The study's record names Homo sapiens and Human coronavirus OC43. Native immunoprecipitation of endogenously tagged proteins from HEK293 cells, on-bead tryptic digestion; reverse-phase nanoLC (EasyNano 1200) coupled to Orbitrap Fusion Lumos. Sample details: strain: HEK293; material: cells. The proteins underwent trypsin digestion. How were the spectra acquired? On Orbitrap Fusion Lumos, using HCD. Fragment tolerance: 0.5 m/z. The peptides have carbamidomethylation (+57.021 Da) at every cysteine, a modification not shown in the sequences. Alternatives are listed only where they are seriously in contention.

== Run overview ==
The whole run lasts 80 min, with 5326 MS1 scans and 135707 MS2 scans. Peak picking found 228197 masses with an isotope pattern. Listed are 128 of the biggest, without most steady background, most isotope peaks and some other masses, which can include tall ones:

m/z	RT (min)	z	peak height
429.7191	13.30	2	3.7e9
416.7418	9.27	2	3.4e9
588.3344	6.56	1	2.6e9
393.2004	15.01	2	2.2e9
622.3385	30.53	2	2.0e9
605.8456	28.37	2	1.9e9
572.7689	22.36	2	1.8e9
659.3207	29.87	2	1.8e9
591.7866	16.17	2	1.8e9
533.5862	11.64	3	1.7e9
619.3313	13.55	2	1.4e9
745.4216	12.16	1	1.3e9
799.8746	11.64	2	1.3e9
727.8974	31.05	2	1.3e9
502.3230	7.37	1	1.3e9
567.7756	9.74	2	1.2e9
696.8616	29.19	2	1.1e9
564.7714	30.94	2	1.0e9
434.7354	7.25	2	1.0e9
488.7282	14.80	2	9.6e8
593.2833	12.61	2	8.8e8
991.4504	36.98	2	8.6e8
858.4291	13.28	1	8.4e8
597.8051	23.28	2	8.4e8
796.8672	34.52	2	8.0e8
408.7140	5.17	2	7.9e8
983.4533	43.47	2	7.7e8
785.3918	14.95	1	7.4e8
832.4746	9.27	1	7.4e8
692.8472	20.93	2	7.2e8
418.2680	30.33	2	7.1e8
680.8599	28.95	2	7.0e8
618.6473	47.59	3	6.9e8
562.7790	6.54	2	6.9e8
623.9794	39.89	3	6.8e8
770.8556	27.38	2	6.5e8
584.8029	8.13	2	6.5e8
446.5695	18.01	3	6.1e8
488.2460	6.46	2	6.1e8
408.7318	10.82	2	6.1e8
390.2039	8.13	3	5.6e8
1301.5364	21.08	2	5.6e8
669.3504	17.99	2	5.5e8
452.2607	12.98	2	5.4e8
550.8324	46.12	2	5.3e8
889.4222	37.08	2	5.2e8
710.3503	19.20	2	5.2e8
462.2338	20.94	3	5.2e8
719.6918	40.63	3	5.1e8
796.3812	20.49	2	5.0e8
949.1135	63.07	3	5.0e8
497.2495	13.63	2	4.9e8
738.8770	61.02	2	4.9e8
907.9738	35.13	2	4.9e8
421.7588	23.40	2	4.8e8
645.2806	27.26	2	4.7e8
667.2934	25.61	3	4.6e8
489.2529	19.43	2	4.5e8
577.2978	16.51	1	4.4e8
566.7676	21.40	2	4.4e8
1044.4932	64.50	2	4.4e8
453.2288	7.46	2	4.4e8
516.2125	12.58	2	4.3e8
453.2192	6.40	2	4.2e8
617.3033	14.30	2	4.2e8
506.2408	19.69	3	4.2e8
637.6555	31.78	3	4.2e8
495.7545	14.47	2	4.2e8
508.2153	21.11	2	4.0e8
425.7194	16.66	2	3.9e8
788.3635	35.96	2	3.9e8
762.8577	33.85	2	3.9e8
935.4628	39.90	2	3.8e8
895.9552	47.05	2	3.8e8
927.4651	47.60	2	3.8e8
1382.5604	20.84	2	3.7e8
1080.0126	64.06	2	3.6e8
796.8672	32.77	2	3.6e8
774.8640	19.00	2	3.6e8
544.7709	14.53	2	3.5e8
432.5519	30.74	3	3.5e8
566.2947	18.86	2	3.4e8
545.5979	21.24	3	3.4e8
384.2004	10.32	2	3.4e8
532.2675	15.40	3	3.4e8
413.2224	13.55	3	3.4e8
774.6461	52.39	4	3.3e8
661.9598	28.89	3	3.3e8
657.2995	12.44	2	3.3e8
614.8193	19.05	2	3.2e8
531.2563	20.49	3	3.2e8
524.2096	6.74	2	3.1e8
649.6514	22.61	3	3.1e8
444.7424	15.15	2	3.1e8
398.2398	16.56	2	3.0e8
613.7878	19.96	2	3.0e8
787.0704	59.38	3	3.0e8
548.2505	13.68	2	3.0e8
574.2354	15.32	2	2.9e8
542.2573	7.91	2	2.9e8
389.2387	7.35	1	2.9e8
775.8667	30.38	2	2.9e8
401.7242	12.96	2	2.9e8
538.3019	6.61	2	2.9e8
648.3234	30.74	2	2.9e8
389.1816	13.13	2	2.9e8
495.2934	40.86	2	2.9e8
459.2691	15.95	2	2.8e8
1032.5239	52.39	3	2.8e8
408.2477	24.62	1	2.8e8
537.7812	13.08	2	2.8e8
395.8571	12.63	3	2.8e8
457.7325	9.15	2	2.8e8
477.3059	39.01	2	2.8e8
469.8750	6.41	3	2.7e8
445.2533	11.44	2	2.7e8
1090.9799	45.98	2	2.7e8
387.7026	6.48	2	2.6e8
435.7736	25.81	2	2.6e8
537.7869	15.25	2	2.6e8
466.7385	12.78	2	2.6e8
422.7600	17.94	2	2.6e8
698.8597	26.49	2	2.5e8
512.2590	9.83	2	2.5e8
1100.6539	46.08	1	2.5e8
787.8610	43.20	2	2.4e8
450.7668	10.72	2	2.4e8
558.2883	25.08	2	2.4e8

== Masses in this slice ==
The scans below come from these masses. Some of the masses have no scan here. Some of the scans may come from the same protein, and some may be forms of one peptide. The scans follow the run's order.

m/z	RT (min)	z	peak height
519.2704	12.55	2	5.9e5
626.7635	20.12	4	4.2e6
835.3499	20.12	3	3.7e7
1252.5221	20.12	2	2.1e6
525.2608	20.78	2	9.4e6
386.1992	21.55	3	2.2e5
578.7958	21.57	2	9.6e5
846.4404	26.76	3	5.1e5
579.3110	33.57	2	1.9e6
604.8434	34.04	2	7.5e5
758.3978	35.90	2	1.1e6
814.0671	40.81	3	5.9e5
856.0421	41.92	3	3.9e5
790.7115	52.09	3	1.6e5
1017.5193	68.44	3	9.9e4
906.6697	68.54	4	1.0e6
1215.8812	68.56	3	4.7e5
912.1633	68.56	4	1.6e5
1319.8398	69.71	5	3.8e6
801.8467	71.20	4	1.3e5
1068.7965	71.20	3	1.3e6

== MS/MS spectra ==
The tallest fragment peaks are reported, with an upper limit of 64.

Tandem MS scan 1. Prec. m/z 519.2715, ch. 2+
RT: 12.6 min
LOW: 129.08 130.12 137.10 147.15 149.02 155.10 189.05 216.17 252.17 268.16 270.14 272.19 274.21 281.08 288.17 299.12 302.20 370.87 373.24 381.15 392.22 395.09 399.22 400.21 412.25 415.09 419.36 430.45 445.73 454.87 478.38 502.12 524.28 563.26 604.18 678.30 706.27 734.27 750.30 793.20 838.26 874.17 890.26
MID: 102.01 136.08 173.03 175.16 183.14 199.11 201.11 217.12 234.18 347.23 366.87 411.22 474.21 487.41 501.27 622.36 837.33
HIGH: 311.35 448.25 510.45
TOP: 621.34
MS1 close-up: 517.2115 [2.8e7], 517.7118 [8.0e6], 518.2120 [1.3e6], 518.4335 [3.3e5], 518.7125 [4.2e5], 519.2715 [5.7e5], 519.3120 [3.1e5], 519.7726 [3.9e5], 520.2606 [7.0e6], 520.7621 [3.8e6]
Peak identities: 175.16 [y1], 274.21 [y2], 411.22 [y3], 524.28 [y4], 621.34 [y5], 311.35 [y5++], 750.30 [y6], 837.33 [y7], 419.36 [y7++], 454.87 [y8++], 201.11 [b2], 288.17 [b3], 366.87 [y6-H2O++], 183.14 [b2-H2O], 270.14 [b3-H2O], 399.22 [b4-H2O], 102.01 [a1], 173.03 [a2], 510.45 [p-H2O++], 412.25 [y3 isotope], 622.36 [y5 isotope], 838.26 [y7 isotope]
Rank 1: EASEPIHVR (0.99)

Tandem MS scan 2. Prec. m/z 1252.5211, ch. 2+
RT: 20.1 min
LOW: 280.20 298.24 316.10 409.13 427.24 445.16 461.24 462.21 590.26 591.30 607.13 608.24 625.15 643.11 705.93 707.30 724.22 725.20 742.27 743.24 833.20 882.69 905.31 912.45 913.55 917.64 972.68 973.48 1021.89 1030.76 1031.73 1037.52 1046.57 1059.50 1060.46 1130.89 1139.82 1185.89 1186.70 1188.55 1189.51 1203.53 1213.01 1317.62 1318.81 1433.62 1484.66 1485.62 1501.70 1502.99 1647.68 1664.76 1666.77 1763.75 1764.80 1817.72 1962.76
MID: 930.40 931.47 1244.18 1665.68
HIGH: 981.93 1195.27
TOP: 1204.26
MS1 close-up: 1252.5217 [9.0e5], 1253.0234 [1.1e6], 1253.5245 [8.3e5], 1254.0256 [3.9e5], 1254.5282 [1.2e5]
Peak identities: 461.24 [y4], 590.26 [y5], 930.40 [y8], 1059.50 [y9], 1188.55 [y10], 1317.62 [y11], 1962.76 [y16], 981.93 [y16++], 316.10 [b3], 445.16 [b4], 742.27 [b7], 905.31 [b8], 912.45 [y8-H2O], 1501.70 [y13-H3PO4], 1664.76 [y14-H3PO4], 1763.75 [y15-H3PO4], 427.24 [b4-H2O], 625.15 [b6-H2O], 724.22 [b7-H2O], 1244.18 [p-NH3++], 591.30 [y5 isotope], 913.55 [y8-H2O isotope], 1060.46 [y9 isotope], 1189.51 [y10 isotope]
Rank 1: EGEEPTVYS(+79.97)DEEEPKDESARK (0.95)

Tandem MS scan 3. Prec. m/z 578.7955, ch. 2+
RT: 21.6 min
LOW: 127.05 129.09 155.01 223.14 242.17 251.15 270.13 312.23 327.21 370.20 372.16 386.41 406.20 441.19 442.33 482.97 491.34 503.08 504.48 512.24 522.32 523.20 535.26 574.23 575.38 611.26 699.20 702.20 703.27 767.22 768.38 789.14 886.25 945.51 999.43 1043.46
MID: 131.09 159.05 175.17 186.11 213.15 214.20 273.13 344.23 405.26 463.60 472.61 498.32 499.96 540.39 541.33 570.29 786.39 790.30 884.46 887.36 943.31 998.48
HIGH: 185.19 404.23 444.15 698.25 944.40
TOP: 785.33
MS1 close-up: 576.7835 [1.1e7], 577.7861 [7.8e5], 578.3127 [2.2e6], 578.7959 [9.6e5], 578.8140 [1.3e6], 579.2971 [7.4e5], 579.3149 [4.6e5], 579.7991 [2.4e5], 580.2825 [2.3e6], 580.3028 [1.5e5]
Peak identities: 175.17 [y1], 312.23 [y2], 498.32 [y3], 611.26 [y4], 698.25 [y5], 785.33 [y6], 884.46 [y7], 998.48 [y8], 499.96 [y8++], 535.26 [y9++], 273.13 [b3], 372.16 [b4], 768.38 [y6-NH3], 441.19 [b5-H2O], 131.09 [a2], 344.23 [a4], 699.20 [y5 isotope], 786.39 [y6 isotope], 999.43 [y8 isotope]
Rank 1: SANVSSIWHR (0.99)

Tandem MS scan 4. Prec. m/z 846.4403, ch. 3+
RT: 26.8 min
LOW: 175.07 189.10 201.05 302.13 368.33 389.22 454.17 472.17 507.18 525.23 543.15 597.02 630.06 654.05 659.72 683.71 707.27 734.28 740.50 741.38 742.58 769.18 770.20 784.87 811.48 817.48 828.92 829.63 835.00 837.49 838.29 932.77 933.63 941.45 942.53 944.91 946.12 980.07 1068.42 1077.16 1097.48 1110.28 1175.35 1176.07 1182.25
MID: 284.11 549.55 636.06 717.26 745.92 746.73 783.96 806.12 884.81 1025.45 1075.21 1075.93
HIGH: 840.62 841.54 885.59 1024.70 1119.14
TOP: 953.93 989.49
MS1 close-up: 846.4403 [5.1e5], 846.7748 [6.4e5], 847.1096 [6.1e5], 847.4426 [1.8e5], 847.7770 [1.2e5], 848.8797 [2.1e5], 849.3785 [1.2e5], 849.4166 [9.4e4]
Peak identities: 175.07 [y1], 941.45 [y9], 549.55 [y10++], 806.12 [y15++], 841.54 [y16++], 884.81 [y17++], 953.93 [y18++], 636.06 [y18+++], 989.49 [y19++], 1024.70 [y20++], 1075.21 [y21++], 717.26 [y21+++], 1175.35 [y23++], 783.96 [y23+++], 817.48 [y24+++], 189.10 [b2], 302.13 [b3], 389.22 [b4], 933.63 [b19++], 1182.25 [b24++], 368.33 [y3-NH3], 284.11 [b3-H2O], 683.71 [y20+++ or b21-H2O+++], 840.62 [p-H2O+++], 942.53 [y9 isotope]
Rank 1: STISTAAHSAAQAQDRPTATVSPLR (0.99)

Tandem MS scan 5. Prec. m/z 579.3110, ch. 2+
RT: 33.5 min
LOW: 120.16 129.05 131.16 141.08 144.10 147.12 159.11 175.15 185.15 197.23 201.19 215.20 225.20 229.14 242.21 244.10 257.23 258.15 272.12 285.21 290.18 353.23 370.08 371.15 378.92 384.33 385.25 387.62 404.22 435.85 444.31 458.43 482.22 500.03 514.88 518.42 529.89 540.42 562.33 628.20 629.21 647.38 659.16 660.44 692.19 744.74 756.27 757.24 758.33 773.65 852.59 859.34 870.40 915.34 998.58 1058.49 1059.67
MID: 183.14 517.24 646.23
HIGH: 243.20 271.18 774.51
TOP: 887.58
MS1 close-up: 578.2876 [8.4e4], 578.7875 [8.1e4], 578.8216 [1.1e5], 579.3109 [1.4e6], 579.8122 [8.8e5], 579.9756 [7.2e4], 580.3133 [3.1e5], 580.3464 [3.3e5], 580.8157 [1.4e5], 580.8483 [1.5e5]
Peak identities: 175.15 [y1], 257.23 [b2], 628.20 [b5], 757.24 [b6], 870.40 [b7], 271.18 [y2-NH3], 384.33 [y3-NH3], 353.23 [b3-NH3], 482.22 [b4-NH3], 229.14 [a2], 385.25 [y3-NH3 isotope], 758.33 [b6 isotope]
Rank 1: QQLEEELLR (0.90)

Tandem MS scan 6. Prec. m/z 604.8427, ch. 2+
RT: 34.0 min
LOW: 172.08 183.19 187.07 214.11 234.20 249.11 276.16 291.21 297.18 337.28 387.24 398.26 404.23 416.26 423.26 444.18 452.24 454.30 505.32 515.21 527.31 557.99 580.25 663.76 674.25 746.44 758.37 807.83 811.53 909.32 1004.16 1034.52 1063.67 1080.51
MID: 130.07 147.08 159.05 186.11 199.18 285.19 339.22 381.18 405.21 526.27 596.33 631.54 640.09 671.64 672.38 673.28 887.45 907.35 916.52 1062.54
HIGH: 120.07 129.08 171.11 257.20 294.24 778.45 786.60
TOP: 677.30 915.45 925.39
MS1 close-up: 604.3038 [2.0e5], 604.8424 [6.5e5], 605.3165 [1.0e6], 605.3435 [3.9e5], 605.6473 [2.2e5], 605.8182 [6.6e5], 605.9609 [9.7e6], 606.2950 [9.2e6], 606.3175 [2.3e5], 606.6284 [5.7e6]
Peak identities: 147.08 [y1], 294.24 [y2], 423.26 [y3], 811.53 [y6], 398.26 [b3], 526.27 [b4], 673.28 [b5], 786.60 [b6], 915.45 [b7], 1062.54 [b8], 276.16 [y2-H2O], 405.21 [y3-H2O], 381.18 [b3-NH3], 887.45 [a7], 129.08 [a1 or y1-H2O], 1034.52 [y8-H2O or a8], 120.07 [Imm-F], 527.31 [b4 isotope], 674.25 [b5 isotope], 916.52 [b7 isotope], 1063.67 [b8 isotope]
Rank 1: RLQQFLEFK (0.99)

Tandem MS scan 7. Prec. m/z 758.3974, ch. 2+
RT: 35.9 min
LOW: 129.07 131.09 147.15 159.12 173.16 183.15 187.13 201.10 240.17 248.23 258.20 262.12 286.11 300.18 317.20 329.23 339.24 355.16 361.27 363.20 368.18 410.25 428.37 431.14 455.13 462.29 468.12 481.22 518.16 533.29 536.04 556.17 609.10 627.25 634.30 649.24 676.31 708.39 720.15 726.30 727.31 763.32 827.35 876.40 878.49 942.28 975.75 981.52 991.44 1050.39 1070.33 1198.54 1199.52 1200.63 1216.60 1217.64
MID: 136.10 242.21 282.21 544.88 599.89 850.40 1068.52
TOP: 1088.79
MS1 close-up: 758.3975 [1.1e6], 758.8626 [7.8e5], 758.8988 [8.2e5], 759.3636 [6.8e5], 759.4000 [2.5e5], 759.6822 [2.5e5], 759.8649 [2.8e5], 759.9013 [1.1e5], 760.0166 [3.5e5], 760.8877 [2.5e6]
Peak identities: 147.15 [y1], 262.12 [y2], 363.20 [y3], 462.29 [y4], 533.29 [y5], 634.30 [y6], 763.32 [y7], 878.49 [y8], 991.44 [y9], 1088.79 [y10], 544.88 [y10++], 1216.60 [y11], 609.10 [y11++], 187.13 [b2], 300.18 [b3], 428.37 [b4], 1199.52 [y11-NH3], 599.89 [y11-H2O++], 282.21 [b3-H2O], 410.25 [b4-H2O], 159.12 [a2], 1200.63 [y11-NH3 isotope], 1217.64 [y11 isotope]
Rank 1: VSIQPLDETAVTDK (0.99)

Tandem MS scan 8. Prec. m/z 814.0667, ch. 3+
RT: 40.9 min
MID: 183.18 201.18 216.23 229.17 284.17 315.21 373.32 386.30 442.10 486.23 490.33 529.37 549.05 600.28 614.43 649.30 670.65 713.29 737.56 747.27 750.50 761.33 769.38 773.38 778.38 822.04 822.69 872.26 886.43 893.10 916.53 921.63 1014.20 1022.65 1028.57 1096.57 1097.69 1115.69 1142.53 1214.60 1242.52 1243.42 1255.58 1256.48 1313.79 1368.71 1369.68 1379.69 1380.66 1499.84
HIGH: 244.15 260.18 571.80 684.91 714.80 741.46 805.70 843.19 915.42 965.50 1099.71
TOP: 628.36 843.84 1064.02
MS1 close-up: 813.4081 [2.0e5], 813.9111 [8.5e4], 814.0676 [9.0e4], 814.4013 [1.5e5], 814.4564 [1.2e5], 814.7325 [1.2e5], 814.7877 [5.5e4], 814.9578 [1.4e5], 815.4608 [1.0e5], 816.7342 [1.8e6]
Peak identities: none
Rank 1: unassigned

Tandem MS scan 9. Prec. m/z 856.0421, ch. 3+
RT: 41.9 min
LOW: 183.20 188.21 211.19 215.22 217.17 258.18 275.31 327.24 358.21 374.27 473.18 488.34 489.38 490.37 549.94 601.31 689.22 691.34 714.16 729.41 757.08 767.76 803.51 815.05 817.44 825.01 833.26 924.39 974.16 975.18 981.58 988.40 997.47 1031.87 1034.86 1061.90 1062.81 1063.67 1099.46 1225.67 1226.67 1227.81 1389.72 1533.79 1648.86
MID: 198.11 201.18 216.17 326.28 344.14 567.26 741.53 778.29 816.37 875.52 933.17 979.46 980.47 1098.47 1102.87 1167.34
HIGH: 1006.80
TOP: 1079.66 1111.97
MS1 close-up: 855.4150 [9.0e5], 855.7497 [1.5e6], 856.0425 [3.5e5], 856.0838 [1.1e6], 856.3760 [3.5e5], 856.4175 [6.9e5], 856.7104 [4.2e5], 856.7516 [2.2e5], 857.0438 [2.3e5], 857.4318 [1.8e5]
Peak identities: 567.26 [y5], 714.16 [y6], 1098.47 [y10], 549.94 [y10++], 803.51 [y14++], 988.40 [y17++], 1061.90 [y18++], 979.46 [y17-H2O++], 211.19 [b2-H2O], 326.28 [b3-NH3], 201.18 [a2], 1099.46 [y10 isotope]
Rank 1: DINTFEQIDDYNPDTAM(+15.99)PAHSR (0.90)

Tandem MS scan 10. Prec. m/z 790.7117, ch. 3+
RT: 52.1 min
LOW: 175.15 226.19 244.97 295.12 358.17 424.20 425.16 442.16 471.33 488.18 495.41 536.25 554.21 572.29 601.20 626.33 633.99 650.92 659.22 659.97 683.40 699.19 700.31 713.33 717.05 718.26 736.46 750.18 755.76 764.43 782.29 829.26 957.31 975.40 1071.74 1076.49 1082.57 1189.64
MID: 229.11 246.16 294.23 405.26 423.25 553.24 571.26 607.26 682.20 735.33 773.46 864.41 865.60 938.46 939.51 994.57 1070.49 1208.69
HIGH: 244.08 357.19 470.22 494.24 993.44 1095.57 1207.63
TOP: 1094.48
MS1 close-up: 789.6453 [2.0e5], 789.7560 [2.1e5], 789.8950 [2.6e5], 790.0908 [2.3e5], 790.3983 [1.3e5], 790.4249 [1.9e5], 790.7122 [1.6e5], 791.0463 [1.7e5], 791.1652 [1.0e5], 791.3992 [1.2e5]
Peak identities: 175.15 [y1], 626.33 [y5], 713.33 [y6], 357.19 [y6++], 938.46 [y8], 470.22 [y8++], 1082.57 [y10], 1076.49 [y19++], 536.25 [b5], 750.18 [b7], 864.41 [b8], 717.05 [b13++], 829.26 [b15++], 865.60 [b8 isotope]
Rank 1: M(+15.99)AGIFDVNTCYGSPQSPQLIR (0.98)

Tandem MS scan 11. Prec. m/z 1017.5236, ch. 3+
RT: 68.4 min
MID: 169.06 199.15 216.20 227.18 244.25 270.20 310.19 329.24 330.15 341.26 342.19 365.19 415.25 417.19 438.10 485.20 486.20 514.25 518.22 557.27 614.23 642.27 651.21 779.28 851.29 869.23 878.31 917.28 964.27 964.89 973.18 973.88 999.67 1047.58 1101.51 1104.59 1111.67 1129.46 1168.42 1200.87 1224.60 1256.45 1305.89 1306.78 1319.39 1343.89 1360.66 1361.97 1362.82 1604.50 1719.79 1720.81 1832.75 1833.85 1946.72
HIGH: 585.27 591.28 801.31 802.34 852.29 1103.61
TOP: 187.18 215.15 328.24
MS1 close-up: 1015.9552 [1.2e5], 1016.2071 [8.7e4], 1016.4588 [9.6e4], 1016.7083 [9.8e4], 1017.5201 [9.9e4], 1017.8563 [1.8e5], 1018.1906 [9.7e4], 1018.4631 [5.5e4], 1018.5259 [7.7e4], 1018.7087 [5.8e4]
Peak identities: 365.19 [y3], 591.28 [y5], 801.31 [y7], 1101.51 [y9], 1360.66 [y11], 1604.50 [y13], 1719.79 [y14], 1832.75 [y15], 973.88 [y16++], 1103.61 [y18++], 1168.42 [y19++], 1305.89 [y22++], 1361.97 [y23++], 215.15 [b2], 328.24 [b3], 1343.89 [b23++], 310.19 [b3-H2O], 187.18 [a2], 514.25 [a5], 779.28 [y19+++ or b14-H2O++], 917.28 [y15++ or b16-H2O++], 964.27 [y8 or y16-H2O++], 802.34 [y7 isotope], 1720.81 [y14 isotope], 1833.85 [y15 isotope]
Rank 1: TLLLTSSEIFLLDEDCVHYPLPEFAK (0.90)

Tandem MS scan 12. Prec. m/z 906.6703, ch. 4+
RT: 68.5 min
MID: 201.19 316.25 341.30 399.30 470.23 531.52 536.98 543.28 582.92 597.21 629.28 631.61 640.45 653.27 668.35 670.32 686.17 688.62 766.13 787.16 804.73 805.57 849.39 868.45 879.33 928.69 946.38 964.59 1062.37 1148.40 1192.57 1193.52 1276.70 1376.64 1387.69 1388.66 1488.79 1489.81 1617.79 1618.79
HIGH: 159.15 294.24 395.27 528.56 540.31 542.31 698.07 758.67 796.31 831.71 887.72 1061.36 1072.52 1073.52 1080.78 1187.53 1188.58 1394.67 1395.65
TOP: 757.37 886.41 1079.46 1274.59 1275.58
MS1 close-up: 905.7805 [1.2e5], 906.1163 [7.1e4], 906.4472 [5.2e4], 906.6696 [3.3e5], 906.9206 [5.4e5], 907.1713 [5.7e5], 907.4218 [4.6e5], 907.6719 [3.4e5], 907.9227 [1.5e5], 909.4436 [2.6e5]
Peak identities: 294.24 [y2], 395.27 [y3], 542.31 [y4], 670.32 [y5], 757.37 [y6], 886.41 [y7], 1072.52 [y8], 536.98 [y8++], 1187.53 [y9], 1274.59 [y10], 1387.69 [y11], 1488.79 [y12], 1617.79 [y13], 201.19 [b2], 849.39 [b7], 1079.46 [b9], 1192.57 [b10], 640.45 [b11++], 1394.67 [b12], 698.07 [b12++], 653.27 [y5-NH3], 868.45 [y7-H2O], 928.69 [y15-H2O++], 668.35 [b6-H2O], 946.38 [b8-H2O], 1376.64 [b12-H2O], 540.31 [b9++ or b5-NH3], 159.15 [Imm-W], 543.28 [y4 isotope], 1073.52 [y8 isotope], 1188.58 [y9 isotope], 1193.52 [b10 isotope], 1275.58 [y10 isotope], 1388.66 [y11 isotope], 1395.65 [b12 isotope], 1489.81 [y12 isotope], 1618.79 [y13 isotope]
Rank 1: EALKDEYDDLSDLTAAQQETLSDWESQFTFK (0.99)

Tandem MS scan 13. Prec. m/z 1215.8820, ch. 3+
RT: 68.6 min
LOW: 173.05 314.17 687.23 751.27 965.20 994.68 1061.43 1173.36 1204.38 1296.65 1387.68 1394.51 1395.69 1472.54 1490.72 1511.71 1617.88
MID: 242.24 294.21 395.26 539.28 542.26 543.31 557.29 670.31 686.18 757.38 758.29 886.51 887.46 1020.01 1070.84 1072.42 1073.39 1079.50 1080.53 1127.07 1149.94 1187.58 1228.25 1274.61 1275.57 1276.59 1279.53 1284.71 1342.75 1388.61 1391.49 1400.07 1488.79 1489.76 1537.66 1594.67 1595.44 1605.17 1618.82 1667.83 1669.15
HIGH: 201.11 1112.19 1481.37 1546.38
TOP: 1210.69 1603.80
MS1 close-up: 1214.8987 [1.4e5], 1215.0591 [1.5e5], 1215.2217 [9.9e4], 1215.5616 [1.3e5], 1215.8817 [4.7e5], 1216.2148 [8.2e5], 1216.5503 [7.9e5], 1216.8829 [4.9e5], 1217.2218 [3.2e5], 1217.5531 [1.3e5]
Against scan 12, this peptide measures about 21.97 Da heavier. Recurring here: scan 12's y4, y5, y6, y7, y8, y9, y10 and y11.
Peak identities: 294.21 [y2], 395.26 [y3], 542.26 [y4], 670.31 [y5], 757.38 [y6], 886.51 [y7], 1072.42 [y8], 1187.58 [y9], 1274.61 [y10], 1387.68 [y11], 201.11 [b2], 314.17 [b3], 557.29 [b5], 1279.53 [b11], 539.28 [b5-H2O], 1061.43 [b9-H2O], 1511.71 [b13-H2O], 1667.83 [b29-H2O++], 173.05 [a2], 1388.61 [a12], 1079.50 [b9 or b19++], 1488.79 [y12 or b26++]
Rank 1: EALKDEYDDLSDLTAAQQETLSDWESQFTFK + a sodium ion in place of a proton (+21.982 Da) (site open) (0.90)

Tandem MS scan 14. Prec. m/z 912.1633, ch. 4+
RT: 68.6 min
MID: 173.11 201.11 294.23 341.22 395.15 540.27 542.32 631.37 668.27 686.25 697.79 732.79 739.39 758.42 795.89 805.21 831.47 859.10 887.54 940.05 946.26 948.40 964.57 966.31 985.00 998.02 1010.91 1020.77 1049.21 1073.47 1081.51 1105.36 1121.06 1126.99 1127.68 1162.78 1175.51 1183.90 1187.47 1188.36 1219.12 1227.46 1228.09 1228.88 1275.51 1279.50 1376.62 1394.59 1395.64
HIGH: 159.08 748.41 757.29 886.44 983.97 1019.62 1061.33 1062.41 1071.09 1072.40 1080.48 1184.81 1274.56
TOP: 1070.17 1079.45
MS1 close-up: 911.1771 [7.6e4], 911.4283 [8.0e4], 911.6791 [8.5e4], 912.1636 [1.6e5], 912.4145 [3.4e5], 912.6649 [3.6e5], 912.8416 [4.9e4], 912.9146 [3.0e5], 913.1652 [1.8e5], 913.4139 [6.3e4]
The same neutral mass as scan 13, in a different charge state and at about the same time. A modification may sit on another residue here, which would move the fragments between the two sites. The peaks in common include scan 13's y2, y3, y4, y6, y7, y8, y9 and y10.
Peak identities: 294.23 [y2], 395.15 [y3], 542.32 [y4], 757.29 [y6], 886.44 [y7], 1072.40 [y8], 1187.47 [y9], 1274.56 [y10], 948.40 [y15++], 983.97 [y16++], 1019.62 [y17++], 1070.17 [y18++], 1126.99 [y19++], 1183.90 [y20++], 1227.46 [y21++], 201.11 [b2], 686.25 [b6], 964.57 [b8], 1279.50 [b11], 1394.59 [b12], 697.79 [b12++], 940.05 [b17++], 739.39 [y6-H2O], 668.27 [b6-H2O], 1376.62 [b12-H2O], 1121.06 [b20-H2O++], 173.11 [a2], 540.27 [b5-NH3 or b9++], 831.47 [b15-H2O++ or b7-H2O], 1079.45 [b9 or b19++], 159.08 [Imm-W], 758.42 [y6 isotope], 887.54 [y7 isotope], 1073.47 [y8 isotope], 1188.36 [y9 isotope], 1275.51 [y10 isotope], 1395.64 [b12 isotope]
Rank 1: EALKDEYDDLSDLTAAQQETLSDWESQFTFK plus a sodium ion in place of a proton (+21.982 Da), site not determined (0.90)

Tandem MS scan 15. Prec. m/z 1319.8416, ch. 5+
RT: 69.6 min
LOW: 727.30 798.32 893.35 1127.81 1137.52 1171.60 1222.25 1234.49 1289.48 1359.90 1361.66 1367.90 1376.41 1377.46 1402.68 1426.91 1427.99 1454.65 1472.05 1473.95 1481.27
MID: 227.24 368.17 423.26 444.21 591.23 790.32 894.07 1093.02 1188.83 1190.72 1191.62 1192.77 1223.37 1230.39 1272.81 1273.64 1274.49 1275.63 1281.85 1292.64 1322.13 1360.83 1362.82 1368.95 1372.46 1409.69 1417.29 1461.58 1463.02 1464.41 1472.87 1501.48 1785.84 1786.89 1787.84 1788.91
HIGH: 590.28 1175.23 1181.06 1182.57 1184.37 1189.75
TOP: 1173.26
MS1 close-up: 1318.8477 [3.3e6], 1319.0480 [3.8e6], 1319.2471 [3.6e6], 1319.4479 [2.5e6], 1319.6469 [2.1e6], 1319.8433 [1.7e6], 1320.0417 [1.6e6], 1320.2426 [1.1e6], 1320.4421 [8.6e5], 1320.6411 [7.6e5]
Peak identities: none
Rank 1: not identified

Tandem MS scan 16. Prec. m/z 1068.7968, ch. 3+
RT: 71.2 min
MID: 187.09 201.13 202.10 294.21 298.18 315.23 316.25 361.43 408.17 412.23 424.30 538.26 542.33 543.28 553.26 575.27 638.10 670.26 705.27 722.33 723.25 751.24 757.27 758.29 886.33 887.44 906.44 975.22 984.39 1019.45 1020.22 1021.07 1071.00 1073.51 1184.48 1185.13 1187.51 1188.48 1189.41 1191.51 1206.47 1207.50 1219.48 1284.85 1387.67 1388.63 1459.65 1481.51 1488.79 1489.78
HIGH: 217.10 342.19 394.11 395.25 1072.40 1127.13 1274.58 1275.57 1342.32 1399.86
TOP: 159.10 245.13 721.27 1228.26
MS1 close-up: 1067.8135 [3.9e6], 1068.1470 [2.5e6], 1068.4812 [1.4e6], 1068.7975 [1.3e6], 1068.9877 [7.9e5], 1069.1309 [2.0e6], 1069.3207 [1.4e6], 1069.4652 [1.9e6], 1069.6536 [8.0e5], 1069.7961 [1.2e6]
Against scan 14, the neutral mass is about 441.26 Da lighter. Shared peaks include scan 14's y4, y6, y7, y8, y9, y10, y16++ and y17++. Moved by the same mass: that scan's b6 to 245.13 (b2 here).
Peak identities: 294.21 [y2], 395.25 [y3], 542.33 [y4], 670.26 [y5], 757.27 [y6], 886.33 [y7], 1072.40 [y8], 1187.51 [y9], 1274.58 [y10], 1387.67 [y11], 1488.79 [y12], 984.39 [y16++], 1019.45 [y17++], 1184.48 [y20++], 245.13 [b2], 408.17 [b3], 751.24 [b6], 217.10 [a2], 638.10 [b5 or y10++], 159.10 [Imm-W], 543.28 [y4 isotope], 758.29 [y6 isotope], 1073.51 [y8 isotope], 1188.48 [y9 isotope], 1388.63 [y11 isotope]
Rank 1: DEYDDLSDLTAAQQETLSDWESQFTFK with a sodium ion in place of a proton (+21.982 Da); the site is not settled (0.90)

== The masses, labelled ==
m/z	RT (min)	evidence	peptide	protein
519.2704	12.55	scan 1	EASEPIHVR	EXO1
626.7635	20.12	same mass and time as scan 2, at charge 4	EGEEPTVYS(+79.97)DEEEPKDESARK	PGRMC1
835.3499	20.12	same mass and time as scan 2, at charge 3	EGEEPTVYS(+79.97)DEEEPKDESARK	PGRMC1
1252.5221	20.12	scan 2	EGEEPTVYS(+79.97)DEEEPKDESARK	PGRMC1
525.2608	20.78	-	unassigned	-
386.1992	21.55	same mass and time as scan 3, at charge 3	SANVSSIWHR	EXO1
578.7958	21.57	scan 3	SANVSSIWHR	EXO1
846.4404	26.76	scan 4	STISTAAHSAAQAQDRPTATVSPLR	SH3RF3
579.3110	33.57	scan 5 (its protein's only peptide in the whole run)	QQLEEELLR	FSBP (rests on one peptide)
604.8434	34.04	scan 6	RLQQFLEFK	NDC1
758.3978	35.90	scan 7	VSIQPLDETAVTDK	EXO1
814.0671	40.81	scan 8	unassigned	-
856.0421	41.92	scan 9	DINTFEQIDDYNPDTAM(+15.99)PAHSR	EXO1
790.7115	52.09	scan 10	M(+15.99)AGIFDVNTCYGSPQSPQLIR	NDC1
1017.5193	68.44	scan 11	TLLLTSSEIFLLDEDCVHYPLPEFAK	NISCH
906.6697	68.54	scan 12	EALKDEYDDLSDLTAAQQETLSDWESQFTFK	PGRMC1
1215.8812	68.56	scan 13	EALKDEYDDLSDLTAAQQETLSDWESQFTFK + a sodium ion in place of a proton (+21.982 Da) (site open)	PGRMC1
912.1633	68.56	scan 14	EALKDEYDDLSDLTAAQQETLSDWESQFTFK with a sodium ion in place of a proton (+21.982 Da); the site is not settled	PGRMC1
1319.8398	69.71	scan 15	unassigned	-
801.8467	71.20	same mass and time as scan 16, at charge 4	DEYDDLSDLTAAQQETLSDWESQFTFK, carrying a sodium ion in place of a proton (+21.982 Da) at an undetermined site	PGRMC1
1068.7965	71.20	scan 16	DEYDDLSDLTAAQQETLSDWESQFTFK, carrying a sodium ion in place of a proton (+21.982 Da) at an undetermined site	PGRMC1

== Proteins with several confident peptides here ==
- Scans 1, 3, 7 and 9: 4 peptides of Exonuclease 1 (EXO1, Q9UQ84). These scans cover residues 12-20, 331-352, 364-373 and 520-533 of its 846 residues.
- Scans 2, 12, 13, 14 and 16: 3 peptides of Membrane-associated progesterone receptor component 1 (PGRMC1, O00264). These scans cover residues 133-163 and 173-193 of its 195 residues.
- Scans 6 and 10: 2 peptides of Nucleoporin NDC1 (NDC1, Q9BTX1). These scans cover residues 459-479 and 665-673 of its 674 residues.